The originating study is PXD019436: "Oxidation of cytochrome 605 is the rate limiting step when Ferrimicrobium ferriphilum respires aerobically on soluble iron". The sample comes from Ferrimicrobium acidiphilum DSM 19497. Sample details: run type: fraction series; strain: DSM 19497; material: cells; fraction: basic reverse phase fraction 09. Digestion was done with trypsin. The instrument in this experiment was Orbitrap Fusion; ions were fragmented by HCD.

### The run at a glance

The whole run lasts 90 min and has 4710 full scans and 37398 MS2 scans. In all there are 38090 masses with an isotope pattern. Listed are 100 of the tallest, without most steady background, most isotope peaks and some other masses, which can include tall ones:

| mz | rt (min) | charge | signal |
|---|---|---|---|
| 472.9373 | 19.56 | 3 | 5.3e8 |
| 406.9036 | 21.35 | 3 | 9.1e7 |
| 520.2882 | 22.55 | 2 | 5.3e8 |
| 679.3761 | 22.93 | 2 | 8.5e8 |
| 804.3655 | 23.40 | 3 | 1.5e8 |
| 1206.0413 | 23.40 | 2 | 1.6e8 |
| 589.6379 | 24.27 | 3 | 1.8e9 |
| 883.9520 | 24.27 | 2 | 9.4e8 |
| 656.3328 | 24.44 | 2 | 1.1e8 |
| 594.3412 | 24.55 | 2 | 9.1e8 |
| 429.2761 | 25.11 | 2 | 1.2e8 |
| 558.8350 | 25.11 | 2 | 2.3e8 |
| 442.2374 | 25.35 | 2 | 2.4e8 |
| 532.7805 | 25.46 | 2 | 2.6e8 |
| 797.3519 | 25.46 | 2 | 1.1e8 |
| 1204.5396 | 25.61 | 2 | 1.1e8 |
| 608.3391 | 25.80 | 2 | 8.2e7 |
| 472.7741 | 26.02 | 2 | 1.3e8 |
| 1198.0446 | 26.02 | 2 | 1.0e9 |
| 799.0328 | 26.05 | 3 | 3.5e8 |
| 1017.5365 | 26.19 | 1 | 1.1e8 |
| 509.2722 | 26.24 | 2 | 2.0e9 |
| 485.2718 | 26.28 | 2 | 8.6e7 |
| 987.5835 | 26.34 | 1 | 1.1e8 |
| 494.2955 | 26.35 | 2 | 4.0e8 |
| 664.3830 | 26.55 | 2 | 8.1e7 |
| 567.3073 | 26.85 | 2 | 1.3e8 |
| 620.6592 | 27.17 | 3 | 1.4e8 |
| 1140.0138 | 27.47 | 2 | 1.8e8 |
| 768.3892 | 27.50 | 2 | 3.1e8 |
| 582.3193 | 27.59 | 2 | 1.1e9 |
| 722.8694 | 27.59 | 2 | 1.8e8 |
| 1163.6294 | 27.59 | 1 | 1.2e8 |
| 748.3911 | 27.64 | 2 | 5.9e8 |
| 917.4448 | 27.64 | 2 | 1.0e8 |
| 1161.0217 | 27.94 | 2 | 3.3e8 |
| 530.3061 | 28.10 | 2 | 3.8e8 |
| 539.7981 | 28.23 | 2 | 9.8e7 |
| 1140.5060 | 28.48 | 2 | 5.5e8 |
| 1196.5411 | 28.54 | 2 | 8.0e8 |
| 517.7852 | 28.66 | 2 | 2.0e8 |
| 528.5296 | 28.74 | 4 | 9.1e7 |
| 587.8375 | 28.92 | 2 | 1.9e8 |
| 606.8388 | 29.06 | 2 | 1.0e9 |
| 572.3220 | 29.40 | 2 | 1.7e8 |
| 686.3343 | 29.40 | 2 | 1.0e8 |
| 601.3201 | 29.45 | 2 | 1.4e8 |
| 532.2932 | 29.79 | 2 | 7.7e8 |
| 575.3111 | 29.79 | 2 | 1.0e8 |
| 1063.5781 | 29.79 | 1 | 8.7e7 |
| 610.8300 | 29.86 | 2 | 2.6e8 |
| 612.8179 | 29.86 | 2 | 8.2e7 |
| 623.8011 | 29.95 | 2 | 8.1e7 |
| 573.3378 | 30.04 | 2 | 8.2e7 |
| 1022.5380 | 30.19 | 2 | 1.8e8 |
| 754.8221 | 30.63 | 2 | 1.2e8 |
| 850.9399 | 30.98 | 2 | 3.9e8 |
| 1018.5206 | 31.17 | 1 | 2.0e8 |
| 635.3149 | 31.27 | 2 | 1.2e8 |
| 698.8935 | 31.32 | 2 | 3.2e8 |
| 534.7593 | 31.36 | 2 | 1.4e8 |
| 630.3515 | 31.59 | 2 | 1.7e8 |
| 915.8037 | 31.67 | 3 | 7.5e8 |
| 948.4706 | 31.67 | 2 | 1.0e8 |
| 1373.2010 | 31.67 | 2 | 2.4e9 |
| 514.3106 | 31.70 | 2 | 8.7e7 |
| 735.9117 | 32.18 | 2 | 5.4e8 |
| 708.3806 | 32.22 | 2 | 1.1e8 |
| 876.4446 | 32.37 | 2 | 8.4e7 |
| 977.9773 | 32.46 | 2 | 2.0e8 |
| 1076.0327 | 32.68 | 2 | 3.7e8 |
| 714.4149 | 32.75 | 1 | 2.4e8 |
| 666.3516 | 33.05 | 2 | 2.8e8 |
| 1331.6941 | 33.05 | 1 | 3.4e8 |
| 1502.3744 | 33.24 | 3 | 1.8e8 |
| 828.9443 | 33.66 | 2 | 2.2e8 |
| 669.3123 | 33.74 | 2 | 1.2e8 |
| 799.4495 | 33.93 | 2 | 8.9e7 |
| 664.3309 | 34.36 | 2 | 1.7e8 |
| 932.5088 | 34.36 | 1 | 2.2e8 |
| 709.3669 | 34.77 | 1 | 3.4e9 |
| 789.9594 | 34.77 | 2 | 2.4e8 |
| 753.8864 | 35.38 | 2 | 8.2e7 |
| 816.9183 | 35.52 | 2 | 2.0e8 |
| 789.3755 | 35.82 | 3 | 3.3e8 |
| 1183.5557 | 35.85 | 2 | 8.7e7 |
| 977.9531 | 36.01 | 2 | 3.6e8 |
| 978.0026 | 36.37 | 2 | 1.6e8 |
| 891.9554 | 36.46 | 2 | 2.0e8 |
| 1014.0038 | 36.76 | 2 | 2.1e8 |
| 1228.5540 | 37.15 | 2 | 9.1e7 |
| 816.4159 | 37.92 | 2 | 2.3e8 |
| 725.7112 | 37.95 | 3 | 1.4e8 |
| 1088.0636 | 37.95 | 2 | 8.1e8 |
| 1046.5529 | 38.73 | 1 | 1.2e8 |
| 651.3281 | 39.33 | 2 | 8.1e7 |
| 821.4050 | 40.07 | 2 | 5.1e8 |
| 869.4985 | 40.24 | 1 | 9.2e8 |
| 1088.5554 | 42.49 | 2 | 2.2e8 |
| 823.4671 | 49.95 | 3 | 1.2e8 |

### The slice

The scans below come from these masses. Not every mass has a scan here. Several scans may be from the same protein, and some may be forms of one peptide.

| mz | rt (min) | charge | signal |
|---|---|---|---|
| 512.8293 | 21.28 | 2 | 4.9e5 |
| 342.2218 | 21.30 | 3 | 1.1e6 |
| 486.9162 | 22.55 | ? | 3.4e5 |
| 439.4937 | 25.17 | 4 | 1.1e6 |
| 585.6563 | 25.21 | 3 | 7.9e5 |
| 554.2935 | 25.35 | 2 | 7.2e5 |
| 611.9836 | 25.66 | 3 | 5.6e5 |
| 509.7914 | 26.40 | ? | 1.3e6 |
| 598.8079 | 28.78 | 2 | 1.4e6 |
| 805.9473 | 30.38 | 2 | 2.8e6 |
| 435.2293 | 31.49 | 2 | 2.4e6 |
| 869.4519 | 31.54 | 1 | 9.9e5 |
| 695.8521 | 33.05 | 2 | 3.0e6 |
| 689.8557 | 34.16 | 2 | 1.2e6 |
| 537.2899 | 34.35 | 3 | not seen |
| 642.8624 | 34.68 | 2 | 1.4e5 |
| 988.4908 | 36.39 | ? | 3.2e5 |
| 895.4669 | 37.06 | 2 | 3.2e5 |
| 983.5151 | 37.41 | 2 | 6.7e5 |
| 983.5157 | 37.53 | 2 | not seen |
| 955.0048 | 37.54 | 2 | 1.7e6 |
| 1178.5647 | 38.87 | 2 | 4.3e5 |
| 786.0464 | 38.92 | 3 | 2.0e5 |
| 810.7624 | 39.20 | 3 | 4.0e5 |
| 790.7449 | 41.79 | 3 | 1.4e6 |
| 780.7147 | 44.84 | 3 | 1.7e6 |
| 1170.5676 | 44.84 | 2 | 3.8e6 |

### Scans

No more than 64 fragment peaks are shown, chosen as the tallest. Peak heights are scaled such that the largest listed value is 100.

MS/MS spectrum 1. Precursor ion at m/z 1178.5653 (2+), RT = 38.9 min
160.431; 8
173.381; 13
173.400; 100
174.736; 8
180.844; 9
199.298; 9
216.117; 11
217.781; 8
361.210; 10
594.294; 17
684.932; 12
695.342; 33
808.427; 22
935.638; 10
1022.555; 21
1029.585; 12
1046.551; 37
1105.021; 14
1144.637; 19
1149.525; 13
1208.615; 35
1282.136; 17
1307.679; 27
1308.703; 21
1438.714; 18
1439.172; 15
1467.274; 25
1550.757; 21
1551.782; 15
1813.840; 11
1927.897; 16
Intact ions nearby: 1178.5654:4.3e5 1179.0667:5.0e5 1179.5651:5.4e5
Peaks accounted for: 594.29 -> y5, 695.34 -> y6, 808.43 -> y7, 1022.56 -> y9, 1208.62 -> y11, 1307.68 -> y12, 1550.76 -> y14, 1927.90 -> y17
Leading candidate: ITDVDDFDQVDATLLTAM[Oxidation]QTK
How sure: 0.90
Other candidates: nothing close

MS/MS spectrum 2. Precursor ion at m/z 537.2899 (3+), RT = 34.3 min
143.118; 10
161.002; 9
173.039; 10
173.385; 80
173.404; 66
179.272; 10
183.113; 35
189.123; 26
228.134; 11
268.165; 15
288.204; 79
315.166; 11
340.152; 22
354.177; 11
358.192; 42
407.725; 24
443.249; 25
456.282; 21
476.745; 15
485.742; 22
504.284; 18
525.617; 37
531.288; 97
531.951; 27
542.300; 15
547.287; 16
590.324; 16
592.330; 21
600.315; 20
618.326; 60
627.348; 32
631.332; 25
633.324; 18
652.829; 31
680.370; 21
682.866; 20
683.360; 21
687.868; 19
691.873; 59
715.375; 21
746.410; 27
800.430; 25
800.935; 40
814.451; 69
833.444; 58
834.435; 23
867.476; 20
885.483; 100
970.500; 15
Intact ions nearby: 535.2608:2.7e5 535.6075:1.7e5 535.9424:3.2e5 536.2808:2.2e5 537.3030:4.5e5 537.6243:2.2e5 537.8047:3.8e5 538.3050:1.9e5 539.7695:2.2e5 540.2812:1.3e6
Peaks accounted for: 288.20 -> y2, 504.28 -> y4, 633.32 -> y5, 746.41 -> y6, 833.44 -> y7, 970.50 -> y8, 542.30 -> y9(2+), 627.35 -> y11(2+), 691.87 -> y12(2+), 228.13 -> b2, 476.75 -> y8-H2O(2+), 682.87 -> y12-H2O(2+), 683.36 -> y12-NH3(2+), 340.15 -> b3-NH3, 652.83 -> b12-H2O(2+), 531.29 -> p-H2O(3+)
Leading candidate: QVEAVLHSLETDLR
How sure: 0.99
Other candidates: nothing close

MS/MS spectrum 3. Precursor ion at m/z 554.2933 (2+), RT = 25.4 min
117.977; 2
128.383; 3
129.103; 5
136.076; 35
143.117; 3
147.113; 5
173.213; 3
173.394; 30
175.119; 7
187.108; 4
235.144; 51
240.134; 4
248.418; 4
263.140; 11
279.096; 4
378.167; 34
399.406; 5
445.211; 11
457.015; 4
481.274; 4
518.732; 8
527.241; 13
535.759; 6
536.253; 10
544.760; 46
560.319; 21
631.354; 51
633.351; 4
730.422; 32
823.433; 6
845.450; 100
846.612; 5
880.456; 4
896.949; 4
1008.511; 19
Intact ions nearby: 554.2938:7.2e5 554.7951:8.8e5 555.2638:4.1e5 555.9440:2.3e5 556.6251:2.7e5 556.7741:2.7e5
Peaks accounted for: 175.12 -> y1, 560.32 -> y5, 631.35 -> y6, 730.42 -> y7, 845.45 -> y8, 1008.51 -> y9, 263.14 -> b2, 378.17 -> b3, 235.14 -> a2, 279.10 -> YD internal, 136.08 -> imm. Y
Leading candidate: VYDVASNALR
How sure: 0.99
Other candidates: nothing close

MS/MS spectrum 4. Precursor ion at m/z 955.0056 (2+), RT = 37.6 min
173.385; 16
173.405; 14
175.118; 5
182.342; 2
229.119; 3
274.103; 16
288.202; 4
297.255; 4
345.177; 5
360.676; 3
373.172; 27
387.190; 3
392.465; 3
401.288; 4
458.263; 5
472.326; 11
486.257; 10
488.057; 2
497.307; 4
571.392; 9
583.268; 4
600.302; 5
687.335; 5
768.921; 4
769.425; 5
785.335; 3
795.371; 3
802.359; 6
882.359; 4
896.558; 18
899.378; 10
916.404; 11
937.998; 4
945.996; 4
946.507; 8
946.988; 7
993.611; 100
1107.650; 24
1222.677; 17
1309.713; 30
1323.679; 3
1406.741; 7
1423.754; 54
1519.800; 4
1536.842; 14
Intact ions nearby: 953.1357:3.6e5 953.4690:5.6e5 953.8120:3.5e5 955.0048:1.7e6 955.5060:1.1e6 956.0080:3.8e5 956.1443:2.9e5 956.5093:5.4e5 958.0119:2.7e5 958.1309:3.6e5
Peaks accounted for: 175.12 -> y1, 288.20 -> y2, 401.29 -> y3, 472.33 -> y4, 571.39 -> y5, 896.56 -> y8, 993.61 -> y9, 497.31 -> y9(2+), 1107.65 -> y10, 1222.68 -> y11, 1309.71 -> y12, 1423.75 -> y13, 1536.84 -> y14, 768.92 -> y14(2+), 274.10 -> b3, 373.17 -> b4, 486.26 -> b5, 600.30 -> b6, 687.34 -> b7, 802.36 -> b8, 916.40 -> b9, 1406.74 -> y13-NH3, 1519.80 -> y14-NH3, 583.27 -> b6-NH3, 785.34 -> b8-NH3, 899.38 -> b9-NH3, 345.18 -> a4, 458.26 -> a5, 946.00 -> p-H2O(2+), 229.12 -> EV internal, 769.43 -> y14(2+)+i
Leading candidate: SGEVINSDNPPEVVALLR
How sure: 0.99
Other candidates: nothing close

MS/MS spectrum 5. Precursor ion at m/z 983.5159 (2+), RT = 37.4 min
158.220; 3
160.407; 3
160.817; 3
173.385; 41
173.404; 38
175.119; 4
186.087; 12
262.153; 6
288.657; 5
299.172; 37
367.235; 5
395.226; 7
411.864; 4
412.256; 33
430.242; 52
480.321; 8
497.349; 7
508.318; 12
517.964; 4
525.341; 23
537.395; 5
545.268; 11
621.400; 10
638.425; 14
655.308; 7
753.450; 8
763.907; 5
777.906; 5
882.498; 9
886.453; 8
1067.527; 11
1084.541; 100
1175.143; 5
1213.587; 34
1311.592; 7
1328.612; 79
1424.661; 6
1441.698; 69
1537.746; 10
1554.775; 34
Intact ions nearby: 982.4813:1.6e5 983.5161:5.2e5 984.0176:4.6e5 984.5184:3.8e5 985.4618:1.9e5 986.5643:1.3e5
Peaks accounted for: 175.12 -> y1, 262.15 -> y2, 430.24 -> y4, 545.27 -> y5, 886.45 -> y8, 1084.54 -> y10, 1213.59 -> y11, 1328.61 -> y12, 1441.70 -> y13, 1554.78 -> y14, 186.09 -> b2, 299.17 -> b3, 412.26 -> b4, 525.34 -> b5, 638.43 -> b6, 753.45 -> b7, 882.50 -> b8, 1067.53 -> y10-NH3, 1311.59 -> y12-NH3, 1424.66 -> y13-NH3, 1537.75 -> y14-NH3, 395.23 -> b4-NH3, 508.32 -> b5-NH3, 621.40 -> b6-NH3, 497.35 -> a5, 655.31 -> PTNNLD internal
Leading candidate: ANLLLLDEPTNNLDPASR
How sure: 0.99
Other candidates: nothing close

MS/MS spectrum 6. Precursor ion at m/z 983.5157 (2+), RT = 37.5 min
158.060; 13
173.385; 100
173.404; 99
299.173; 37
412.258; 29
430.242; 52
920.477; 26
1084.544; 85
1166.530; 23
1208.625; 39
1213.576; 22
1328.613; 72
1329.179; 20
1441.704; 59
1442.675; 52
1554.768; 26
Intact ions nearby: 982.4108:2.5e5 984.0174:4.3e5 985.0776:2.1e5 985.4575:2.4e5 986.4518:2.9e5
The same precursor as scan 5 and at about the same time. The peaks in common include scan 5's b3, b4, y4, y10, y11, y12, y13 and y14.
Peaks accounted for: 430.24 -> y4, 1084.54 -> y10, 1213.58 -> y11, 1328.61 -> y12, 1441.70 -> y13, 1554.77 -> y14, 299.17 -> b3, 412.26 -> b4
Leading candidate: ANLLLLDEPTNNLDPASR
How sure: 0.90
Other candidates: nothing close

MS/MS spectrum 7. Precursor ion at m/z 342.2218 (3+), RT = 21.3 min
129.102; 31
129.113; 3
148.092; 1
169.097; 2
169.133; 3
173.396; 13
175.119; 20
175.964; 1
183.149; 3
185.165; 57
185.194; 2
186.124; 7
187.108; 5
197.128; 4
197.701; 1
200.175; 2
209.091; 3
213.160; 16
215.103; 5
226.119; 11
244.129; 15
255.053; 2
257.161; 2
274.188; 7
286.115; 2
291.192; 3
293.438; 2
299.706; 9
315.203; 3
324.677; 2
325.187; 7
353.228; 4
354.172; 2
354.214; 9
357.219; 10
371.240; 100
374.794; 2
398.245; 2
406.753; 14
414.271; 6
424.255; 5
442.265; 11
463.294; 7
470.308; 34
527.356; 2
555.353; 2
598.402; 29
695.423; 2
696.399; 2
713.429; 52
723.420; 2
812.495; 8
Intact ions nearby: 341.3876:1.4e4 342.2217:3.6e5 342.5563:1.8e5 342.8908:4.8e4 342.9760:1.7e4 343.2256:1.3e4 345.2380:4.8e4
Peaks accounted for: 175.12 -> y1, 274.19 -> y2, 371.24 -> y3, 186.12 -> y3(2+), 470.31 -> y4, 598.40 -> y5, 299.71 -> y5(2+), 713.43 -> y6, 357.22 -> y6(2+), 812.50 -> y7, 406.75 -> y7(2+), 463.29 -> y8(2+), 213.16 -> b2, 555.35 -> b5, 257.16 -> y2-NH3, 353.23 -> y3-H2O, 354.21 -> y3-NH3, 291.19 -> y5-NH3(2+), 695.42 -> y6-H2O, 696.40 -> y6-NH3, 185.17 -> a2, 527.36 -> a5, 169.13 -> VP-CO internal, 187.11 -> VD-CO internal, 197.13 -> VP internal, 215.10 -> VD internal, 244.13 -> DK internal, 442.27 -> VDKV internal, 129.11 -> imm. R
Leading candidate: VIVDKVPVR
How sure: 0.99
Other candidates: nothing close

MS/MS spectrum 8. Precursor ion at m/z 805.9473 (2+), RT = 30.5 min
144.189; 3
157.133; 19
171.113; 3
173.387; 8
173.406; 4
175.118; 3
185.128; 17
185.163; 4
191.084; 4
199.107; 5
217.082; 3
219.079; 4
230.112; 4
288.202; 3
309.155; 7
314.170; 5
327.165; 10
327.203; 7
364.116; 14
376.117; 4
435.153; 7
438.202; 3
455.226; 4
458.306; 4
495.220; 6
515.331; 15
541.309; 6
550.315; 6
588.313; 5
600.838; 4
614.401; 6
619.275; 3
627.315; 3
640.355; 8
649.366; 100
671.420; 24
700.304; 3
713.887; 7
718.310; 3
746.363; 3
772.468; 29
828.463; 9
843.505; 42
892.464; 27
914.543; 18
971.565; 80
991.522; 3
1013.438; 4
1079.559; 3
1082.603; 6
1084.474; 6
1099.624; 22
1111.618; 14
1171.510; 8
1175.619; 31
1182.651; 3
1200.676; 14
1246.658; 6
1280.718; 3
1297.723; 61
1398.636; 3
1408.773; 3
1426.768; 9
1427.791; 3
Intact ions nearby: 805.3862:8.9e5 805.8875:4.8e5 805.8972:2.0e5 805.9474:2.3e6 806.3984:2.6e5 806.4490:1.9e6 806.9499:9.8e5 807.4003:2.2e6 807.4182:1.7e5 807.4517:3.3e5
Peaks accounted for: 175.12 -> y1, 288.20 -> y2, 458.31 -> y4, 515.33 -> y5, 614.40 -> y6, 671.42 -> y7, 772.47 -> y8, 843.51 -> y9, 914.54 -> y10, 971.57 -> y11, 1099.62 -> y12, 550.32 -> y12(2+), 1200.68 -> y13, 600.84 -> y13(2+), 1297.72 -> y14, 649.37 -> y14(2+), 1426.77 -> y15, 713.89 -> y15(2+), 185.13 -> b2, 314.17 -> b3, 1082.60 -> y12-NH3, 541.31 -> y12-H2O(2+), 1182.65 -> y13-H2O, 640.36 -> y14-H2O(2+), 157.13 -> a2, 171.11 -> GI internal, 199.11 -> PT internal, 230.11 -> TQ internal, 309.16 -> PTQ-H2O internal, 327.17 -> PTQ internal, 327.20 -> VGGI internal, 455.23 -> PTQGA internal
Leading candidate: AIEPTQGAATGVGGILR
How sure: 0.99
Other candidates: nothing close

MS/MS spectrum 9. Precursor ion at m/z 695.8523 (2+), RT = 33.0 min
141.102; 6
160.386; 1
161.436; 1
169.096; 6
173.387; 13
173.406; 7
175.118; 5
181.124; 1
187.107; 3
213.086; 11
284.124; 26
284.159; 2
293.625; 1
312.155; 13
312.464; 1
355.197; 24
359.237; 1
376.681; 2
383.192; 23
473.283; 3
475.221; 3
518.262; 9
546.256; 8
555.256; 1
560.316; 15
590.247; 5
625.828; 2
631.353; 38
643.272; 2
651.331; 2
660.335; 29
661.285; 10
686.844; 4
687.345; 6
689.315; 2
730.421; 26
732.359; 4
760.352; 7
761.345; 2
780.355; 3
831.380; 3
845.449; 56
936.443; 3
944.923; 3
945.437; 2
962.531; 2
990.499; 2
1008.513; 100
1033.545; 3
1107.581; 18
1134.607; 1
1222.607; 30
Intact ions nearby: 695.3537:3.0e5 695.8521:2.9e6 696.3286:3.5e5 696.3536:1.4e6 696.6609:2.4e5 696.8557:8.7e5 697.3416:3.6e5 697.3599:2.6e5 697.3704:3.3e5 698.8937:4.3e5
Against scan 3, the neutral mass is about 283.12 Da heavier. The peaks in common include scan 3's y1, y5, y6, y7, y8 and y9. Moved by the same mass: scan 3's b2 to 546.26 (b5 here), b3 to 661.29 (b6 here).
Peaks accounted for: 175.12 -> y1, 359.24 -> y3, 473.28 -> y4, 560.32 -> y5, 631.35 -> y6, 730.42 -> y7, 845.45 -> y8, 1008.51 -> y9, 1107.58 -> y10, 1222.61 -> y11, 660.34 -> y12(2+), 169.10 -> b2, 284.12 -> b3, 383.19 -> b4, 546.26 -> b5, 661.29 -> b6, 760.35 -> b7, 990.50 -> y9-H2O, 651.33 -> y12-H2O(2+), 643.27 -> b6-H2O, 141.10 -> a2, 355.20 -> a4, 518.26 -> a5, 732.36 -> a7, 686.84 -> p-H2O(2+), 687.35 -> p-NH3(2+), 213.09 -> PD internal, 312.16 -> PDV internal, 475.22 -> PDVY internal, 590.25 -> PDVYD internal, 689.32 -> PDVYDV internal
Leading candidate: APDVYDVASNALR
How sure: 0.99
Other candidates: nothing close

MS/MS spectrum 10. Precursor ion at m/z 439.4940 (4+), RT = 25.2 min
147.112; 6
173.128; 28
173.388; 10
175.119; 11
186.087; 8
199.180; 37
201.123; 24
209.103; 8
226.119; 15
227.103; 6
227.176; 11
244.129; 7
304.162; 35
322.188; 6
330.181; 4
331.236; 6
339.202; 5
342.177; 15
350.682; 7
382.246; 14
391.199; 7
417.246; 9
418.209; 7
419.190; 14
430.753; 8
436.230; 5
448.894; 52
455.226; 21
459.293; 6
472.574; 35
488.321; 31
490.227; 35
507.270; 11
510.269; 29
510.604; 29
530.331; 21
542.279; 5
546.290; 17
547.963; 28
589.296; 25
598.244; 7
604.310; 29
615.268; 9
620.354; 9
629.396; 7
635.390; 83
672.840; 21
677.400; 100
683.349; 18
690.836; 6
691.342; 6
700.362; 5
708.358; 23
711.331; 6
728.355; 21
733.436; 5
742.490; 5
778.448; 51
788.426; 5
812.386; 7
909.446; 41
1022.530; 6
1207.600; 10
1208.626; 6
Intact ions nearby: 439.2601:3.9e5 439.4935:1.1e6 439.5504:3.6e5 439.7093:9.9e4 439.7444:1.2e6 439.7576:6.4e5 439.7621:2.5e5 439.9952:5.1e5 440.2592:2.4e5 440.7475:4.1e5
Peaks accounted for: 175.12 -> y1, 304.16 -> y2, 417.25 -> y3, 546.29 -> y4, 683.35 -> y5, 342.18 -> y5(2+), 812.39 -> y6, 909.45 -> y7, 455.23 -> y7(2+), 1022.53 -> y8, 1207.60 -> y10, 604.31 -> y10(2+), 672.84 -> y11(2+), 448.89 -> y11(3+), 708.36 -> y12(2+), 472.57 -> y12(3+), 510.27 -> y13(3+), 547.96 -> y14(3+), 227.18 -> b2, 733.44 -> b7, 199.18 -> a2, 186.09 -> GQ internal, 209.10 -> AH internal, 227.10 -> PE internal, 322.19 -> IAH internal, 339.20 -> QLP internal, 436.23 -> HGQL internal, 510.60 -> y13(3+)+i
Leading candidate: ILIAHGQLPEHELER
How sure: 0.99
Other candidates: nothing close

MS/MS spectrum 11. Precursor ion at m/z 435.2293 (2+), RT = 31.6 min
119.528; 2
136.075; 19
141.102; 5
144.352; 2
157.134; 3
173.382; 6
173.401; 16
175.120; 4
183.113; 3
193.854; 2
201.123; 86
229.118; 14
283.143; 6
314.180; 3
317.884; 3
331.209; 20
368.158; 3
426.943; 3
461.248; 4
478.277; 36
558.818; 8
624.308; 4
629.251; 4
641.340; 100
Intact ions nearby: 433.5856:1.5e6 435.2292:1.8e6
Peaks accounted for: 175.12 -> y1, 331.21 -> y3, 478.28 -> y4, 641.34 -> y5, 229.12 -> b2, 314.18 -> y3-NH3, 461.25 -> y4-NH3, 624.31 -> y5-NH3, 201.12 -> a2, 368.16 -> YFG internal, 136.08 -> imm. Y
Leading candidate: DIYFGVR
How sure: 0.99
Other candidates: nothing close

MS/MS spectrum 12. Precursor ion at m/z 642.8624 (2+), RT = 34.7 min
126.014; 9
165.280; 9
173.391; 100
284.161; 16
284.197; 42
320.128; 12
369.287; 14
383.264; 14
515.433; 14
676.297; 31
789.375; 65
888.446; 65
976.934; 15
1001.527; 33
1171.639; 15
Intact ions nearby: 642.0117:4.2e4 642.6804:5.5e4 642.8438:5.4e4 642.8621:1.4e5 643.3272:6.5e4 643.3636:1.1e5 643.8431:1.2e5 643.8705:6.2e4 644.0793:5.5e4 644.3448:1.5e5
Peaks accounted for: 676.30 -> y5, 789.38 -> y6, 888.45 -> y7, 1001.53 -> y8, 1171.64 -> y10, 284.20 -> b3, 383.26 -> GLLV internal
Leading candidate: LGLLVIDEEQR
How sure: 0.99
Other candidates: nothing close

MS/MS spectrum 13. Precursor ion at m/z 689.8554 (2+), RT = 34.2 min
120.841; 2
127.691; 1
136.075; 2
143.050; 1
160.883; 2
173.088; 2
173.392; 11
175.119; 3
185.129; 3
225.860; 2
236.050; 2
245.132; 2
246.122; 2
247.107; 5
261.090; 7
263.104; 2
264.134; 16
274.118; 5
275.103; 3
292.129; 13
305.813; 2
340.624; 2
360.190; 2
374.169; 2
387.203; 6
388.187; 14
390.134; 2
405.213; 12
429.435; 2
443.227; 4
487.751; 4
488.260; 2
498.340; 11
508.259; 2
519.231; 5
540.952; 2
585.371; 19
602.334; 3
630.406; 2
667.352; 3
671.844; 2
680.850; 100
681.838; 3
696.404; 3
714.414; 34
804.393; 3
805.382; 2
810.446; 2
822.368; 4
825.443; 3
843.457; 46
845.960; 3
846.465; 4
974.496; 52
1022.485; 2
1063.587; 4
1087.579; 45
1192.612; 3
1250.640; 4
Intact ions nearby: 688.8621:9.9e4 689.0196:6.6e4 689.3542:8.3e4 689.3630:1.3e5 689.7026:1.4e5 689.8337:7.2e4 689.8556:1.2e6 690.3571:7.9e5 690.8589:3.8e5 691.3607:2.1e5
Peaks accounted for: 175.12 -> y1, 498.34 -> y4, 585.37 -> y5, 714.41 -> y6, 843.46 -> y7, 974.50 -> y8, 487.75 -> y8(2+), 1087.58 -> y9, 1250.64 -> y10, 292.13 -> b2, 405.21 -> b3, 696.40 -> y6-H2O, 825.44 -> y7-H2O, 274.12 -> b2-H2O, 275.10 -> b2-NH3, 387.20 -> b3-H2O, 388.19 -> b3-NH3, 519.23 -> b4-NH3, 264.13 -> a2, 680.85 -> p-H2O(2+), 245.13 -> LM internal, 261.09 -> ME internal, 390.13 -> MEE internal, 136.08 -> imm. Y
Leading candidate: QYLMEESPLLR
How sure: 0.99
Other candidates: nothing close

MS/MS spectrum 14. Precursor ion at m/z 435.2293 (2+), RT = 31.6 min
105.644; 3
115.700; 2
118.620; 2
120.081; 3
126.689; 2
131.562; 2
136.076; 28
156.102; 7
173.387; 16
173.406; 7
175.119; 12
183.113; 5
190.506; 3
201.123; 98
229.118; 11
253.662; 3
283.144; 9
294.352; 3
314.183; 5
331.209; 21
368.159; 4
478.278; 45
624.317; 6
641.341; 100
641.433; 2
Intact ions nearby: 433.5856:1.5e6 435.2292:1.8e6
Same precursor as scan 11 and at about the same time. Recurring here: that scan's b2, y1, y3, y4 and y5.
Peaks accounted for: 175.12 -> y1, 331.21 -> y3, 478.28 -> y4, 641.34 -> y5, 229.12 -> b2, 314.18 -> y3-NH3, 624.32 -> y5-NH3, 201.12 -> a2, 368.16 -> YFG internal, 120.08 -> imm. F, 136.08 -> imm. Y
Leading candidate: DIYFGVR
How sure: 0.99
Other candidates: nothing close

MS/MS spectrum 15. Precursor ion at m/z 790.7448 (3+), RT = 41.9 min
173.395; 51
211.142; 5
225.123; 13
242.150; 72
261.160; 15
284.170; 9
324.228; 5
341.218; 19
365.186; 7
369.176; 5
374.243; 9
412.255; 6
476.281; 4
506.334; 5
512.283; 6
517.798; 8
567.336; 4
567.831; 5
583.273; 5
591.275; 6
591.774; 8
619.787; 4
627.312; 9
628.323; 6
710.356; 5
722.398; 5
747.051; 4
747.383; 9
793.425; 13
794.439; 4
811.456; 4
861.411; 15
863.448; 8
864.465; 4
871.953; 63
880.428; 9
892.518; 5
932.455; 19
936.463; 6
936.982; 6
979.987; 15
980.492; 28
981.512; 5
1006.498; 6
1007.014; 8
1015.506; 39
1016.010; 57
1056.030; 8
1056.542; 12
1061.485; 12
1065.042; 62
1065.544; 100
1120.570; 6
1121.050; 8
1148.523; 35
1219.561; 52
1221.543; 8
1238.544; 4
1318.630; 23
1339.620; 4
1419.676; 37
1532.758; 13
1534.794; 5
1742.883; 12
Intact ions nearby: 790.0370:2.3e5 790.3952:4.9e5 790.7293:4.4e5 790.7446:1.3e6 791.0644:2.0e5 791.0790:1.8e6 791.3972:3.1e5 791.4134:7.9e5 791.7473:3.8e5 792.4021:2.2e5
Peaks accounted for: 284.17 -> y2, 512.28 -> y4, 627.31 -> y5, 861.41 -> y7, 932.46 -> y8, 1061.49 -> y9, 1148.52 -> y10, 1219.56 -> y11, 1318.63 -> y12, 1419.68 -> y13, 1532.76 -> y14, 1742.88 -> y16, 871.95 -> y16(2+), 936.46 -> y17(2+), 979.99 -> y18(2+), 1015.51 -> y19(2+), 1065.04 -> y20(2+), 242.15 -> b2, 341.22 -> b3, 412.26 -> b4, 628.32 -> b6, 863.45 -> y16-NH3(2+), 1006.50 -> y19-H2O(2+), 1056.03 -> y20-H2O(2+), 1120.57 -> y21-NH3(2+), 225.12 -> b2-NH3, 211.14 -> PI internal, 324.23 -> PIL internal, 980.49 -> y18(2+)+i, 1016.01 -> y19(2+)+i, 1065.54 -> y20(2+)+i
Leading candidate: IQVASEPILTVASEAAYDLDHK
How sure: 0.99
Other candidates: nothing close

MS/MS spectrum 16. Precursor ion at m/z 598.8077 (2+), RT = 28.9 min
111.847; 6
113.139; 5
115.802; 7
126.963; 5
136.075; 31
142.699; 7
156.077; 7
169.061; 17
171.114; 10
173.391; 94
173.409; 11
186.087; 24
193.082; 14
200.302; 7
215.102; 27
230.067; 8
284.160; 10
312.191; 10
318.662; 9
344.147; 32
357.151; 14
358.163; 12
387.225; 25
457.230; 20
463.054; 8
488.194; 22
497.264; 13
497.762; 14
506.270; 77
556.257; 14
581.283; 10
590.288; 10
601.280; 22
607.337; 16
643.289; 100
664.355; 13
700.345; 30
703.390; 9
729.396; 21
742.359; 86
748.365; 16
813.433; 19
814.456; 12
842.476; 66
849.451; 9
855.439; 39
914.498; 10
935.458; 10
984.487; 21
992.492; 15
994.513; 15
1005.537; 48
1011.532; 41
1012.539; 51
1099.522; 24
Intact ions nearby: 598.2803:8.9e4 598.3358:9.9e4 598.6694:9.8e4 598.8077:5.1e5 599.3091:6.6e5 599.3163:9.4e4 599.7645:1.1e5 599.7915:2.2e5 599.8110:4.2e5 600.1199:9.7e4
Peaks accounted for: 156.08 -> y1, 357.15 -> y3, 488.19 -> y4, 601.28 -> y5, 700.35 -> y6, 813.43 -> y7, 1011.53 -> y9, 506.27 -> y9(2+), 186.09 -> b2, 994.51 -> y9-NH3, 497.76 -> y9-NH3(2+), 169.06 -> b2-NH3, 590.29 -> p-NH3(2+), 312.19 -> PTL internal, 1012.54 -> y9+i
Leading candidate: GQPTLVIMNSH
How sure: 0.99
Other candidates: nothing close

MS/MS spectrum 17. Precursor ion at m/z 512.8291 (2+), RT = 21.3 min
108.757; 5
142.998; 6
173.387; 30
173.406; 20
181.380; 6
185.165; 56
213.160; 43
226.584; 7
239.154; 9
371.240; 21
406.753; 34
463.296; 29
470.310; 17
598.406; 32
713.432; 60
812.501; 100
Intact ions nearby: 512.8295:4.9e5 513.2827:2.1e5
The same neutral mass as scan 7, at another charge and at about the same time. Recurring here: that scan's b2, y3, y4, y5, y6, y7, y7(2+) and y8(2+).
Peaks accounted for: 371.24 -> y3, 470.31 -> y4, 598.41 -> y5, 713.43 -> y6, 812.50 -> y7, 406.75 -> y7(2+), 463.30 -> y8(2+), 213.16 -> b2, 185.17 -> a2
Leading candidate: VIVDKVPVR
How sure: 0.99
Other candidates: nothing close

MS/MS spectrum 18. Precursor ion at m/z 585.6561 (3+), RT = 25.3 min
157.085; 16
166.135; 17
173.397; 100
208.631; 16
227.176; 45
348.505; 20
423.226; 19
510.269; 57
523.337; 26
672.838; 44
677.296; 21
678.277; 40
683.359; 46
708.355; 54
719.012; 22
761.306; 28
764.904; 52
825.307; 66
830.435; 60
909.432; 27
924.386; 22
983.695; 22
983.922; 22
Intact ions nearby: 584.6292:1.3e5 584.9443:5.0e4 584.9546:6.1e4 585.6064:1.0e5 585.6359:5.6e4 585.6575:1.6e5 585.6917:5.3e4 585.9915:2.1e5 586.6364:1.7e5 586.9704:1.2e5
The same neutral mass as scan 10, at another charge and at about the same time. Recurring here: that scan's b2, y5, y7, y11(2+), y12(2+) and y13(3+).
Peaks accounted for: 683.36 -> y5, 909.43 -> y7, 672.84 -> y11(2+), 708.36 -> y12(2+), 764.90 -> y13(2+), 510.27 -> y13(3+), 227.18 -> b2
Leading candidate: ILIAHGQLPEHELER
How sure: 0.90
Other candidates: nothing close

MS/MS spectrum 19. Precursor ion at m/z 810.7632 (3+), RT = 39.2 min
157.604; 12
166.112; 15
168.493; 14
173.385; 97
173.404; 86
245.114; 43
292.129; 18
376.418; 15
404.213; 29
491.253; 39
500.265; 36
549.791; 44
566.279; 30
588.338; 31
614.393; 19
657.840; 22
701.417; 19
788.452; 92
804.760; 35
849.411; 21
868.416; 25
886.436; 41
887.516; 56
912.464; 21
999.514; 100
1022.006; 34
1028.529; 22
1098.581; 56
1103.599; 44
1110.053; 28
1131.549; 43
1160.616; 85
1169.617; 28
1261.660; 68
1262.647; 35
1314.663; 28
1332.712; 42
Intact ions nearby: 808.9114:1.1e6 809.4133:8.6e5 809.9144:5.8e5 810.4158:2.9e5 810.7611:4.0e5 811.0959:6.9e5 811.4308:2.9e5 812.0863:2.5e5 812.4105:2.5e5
Peaks accounted for: 404.21 -> y4, 588.34 -> y6, 701.42 -> y7, 788.45 -> y8, 887.52 -> y9, 1103.60 -> y11, 1160.62 -> y12, 1261.66 -> y13, 1332.71 -> y14, 886.44 -> b8, 999.51 -> b9, 500.27 -> b9(2+), 1098.58 -> b10, 549.79 -> b10(2+), 1169.62 -> b11, 657.84 -> y14-H2O(2+), 868.42 -> b8-H2O, 491.25 -> b9-H2O(2+), 804.76 -> p-H2O(3+)
Leading candidate: LRDGDDLTLVATGSEVSLALDAAK
How sure: 0.90
Other candidates: nothing close

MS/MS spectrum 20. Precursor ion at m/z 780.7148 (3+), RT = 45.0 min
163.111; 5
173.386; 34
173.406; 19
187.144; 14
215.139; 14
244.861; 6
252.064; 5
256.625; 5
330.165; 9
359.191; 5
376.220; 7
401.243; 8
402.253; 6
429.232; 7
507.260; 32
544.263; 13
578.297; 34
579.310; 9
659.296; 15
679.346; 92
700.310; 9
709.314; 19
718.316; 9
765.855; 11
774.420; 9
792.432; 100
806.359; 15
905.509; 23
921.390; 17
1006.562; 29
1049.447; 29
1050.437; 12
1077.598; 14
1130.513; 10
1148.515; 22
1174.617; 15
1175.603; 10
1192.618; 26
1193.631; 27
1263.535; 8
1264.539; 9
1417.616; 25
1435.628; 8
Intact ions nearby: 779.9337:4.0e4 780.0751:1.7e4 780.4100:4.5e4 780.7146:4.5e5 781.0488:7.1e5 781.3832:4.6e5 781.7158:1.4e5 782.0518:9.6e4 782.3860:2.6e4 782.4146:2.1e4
Relative to scan 1, the neutral mass is about 15.99 Da lighter. Moved by the same mass: that scan's y5 to 578.30, y6 to 679.35, y7 to 792.43, y9 to 1006.56, y11 to 1192.62.
Peaks accounted for: 376.22 -> y3, 507.26 -> y4, 578.30 -> y5, 679.35 -> y6, 792.43 -> y7, 905.51 -> y8, 1006.56 -> y9, 1077.60 -> y10, 1192.62 -> y11, 215.14 -> b2, 330.17 -> b3, 429.23 -> b4, 544.26 -> b5, 659.30 -> b6, 806.36 -> b7, 921.39 -> b8, 1049.45 -> b9, 1148.52 -> b10, 1263.54 -> b11, 1435.63 -> b13, 359.19 -> y3-NH3, 774.42 -> y7-H2O, 1174.62 -> y11-H2O, 1175.60 -> y11-NH3, 1130.51 -> b10-H2O, 1417.62 -> b13-H2O, 187.14 -> a2, 401.24 -> a4, 1193.63 -> y11+i, 1264.54 -> b11+i
Leading candidate: ITDVDDFDQVDATLLTAMQTK
How sure: 0.99
Other candidates: nothing close

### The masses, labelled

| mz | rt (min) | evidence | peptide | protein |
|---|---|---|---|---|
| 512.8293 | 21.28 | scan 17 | VIVDKVPVR | purL |
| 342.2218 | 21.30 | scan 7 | VIVDKVPVR | purL |
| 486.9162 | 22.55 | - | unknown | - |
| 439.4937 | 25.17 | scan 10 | ILIAHGQLPEHELER | mfd |
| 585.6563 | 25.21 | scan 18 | ILIAHGQLPEHELER | mfd |
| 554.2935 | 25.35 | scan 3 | VYDVASNALR | tkt1 |
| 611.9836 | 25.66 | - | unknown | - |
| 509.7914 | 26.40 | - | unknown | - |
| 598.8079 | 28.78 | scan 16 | GQPTLVIMNSH | tkt1 |
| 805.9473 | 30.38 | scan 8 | AIEPTQGAATGVGGILR | purL |
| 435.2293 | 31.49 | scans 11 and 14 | DIYFGVR | tkt1 |
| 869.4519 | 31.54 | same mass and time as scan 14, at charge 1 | DIYFGVR | tkt1 |
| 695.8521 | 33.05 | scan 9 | APDVYDVASNALR | tkt1 |
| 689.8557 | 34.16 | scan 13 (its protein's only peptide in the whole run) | QYLMEESPLLR | ftsH2 (rests on one peptide) |
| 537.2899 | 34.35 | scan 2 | QVEAVLHSLETDLR | WYL domain-containing protein (A0A0D8FYD0) |
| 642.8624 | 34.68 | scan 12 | LGLLVIDEEQR | mfd |
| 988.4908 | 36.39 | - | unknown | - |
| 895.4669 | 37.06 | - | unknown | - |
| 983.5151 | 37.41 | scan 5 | ANLLLLDEPTNNLDPASR | yheS |
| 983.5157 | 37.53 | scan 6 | ANLLLLDEPTNNLDPASR | yheS |
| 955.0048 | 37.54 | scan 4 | SGEVINSDNPPEVVALLR | WYL domain-containing protein (A0A0D8FYD0) |
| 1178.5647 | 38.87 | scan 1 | ITDVDDFDQVDATLLTAM[Oxidation]QTK | tkt1 |
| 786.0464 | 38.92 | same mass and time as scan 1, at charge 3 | ITDVDDFDQVDATLLTAM[Oxidation]QTK | tkt1 |
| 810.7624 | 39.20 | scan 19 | LRDGDDLTLVATGSEVSLALDAAK | tkt1 |
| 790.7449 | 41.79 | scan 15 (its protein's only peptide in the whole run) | IQVASEPILTVASEAAYDLDHK | mreB2 (rests on one peptide) |
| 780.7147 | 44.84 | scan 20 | ITDVDDFDQVDATLLTAMQTK | tkt1 |
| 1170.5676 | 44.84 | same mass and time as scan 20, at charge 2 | ITDVDDFDQVDATLLTAMQTK | tkt1 |

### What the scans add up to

- Scans 1, 3, 9, 11, 14, 16, 19 and 20: 6 peptides of Transketolase (tkt1, A0A0D8FXP6). These scans cover residues 13-25, 228-259, 408-414 and 546-569 of its 661 residues.
- Scans 2 and 4: 2 peptides of WYL domain-containing protein (FEAC_01730, A0A0D8FYD0). These scans cover residues 319-332 and 482-499 of its 675 residues.
- Scans 7, 8 and 17: 2 peptides of Phosphoribosylformylglycinamidine synthase subunit PurL (purL, A0A0D8FVE9). These scans cover residues 93-109 and 285-293 of its 724 residues.
- Scans 10, 12 and 18: 2 peptides of Transcription-repair-coupling factor (mfd, A0A0D8FXS6). These scans cover residues 706-716 and 821-835 of its 1126 residues.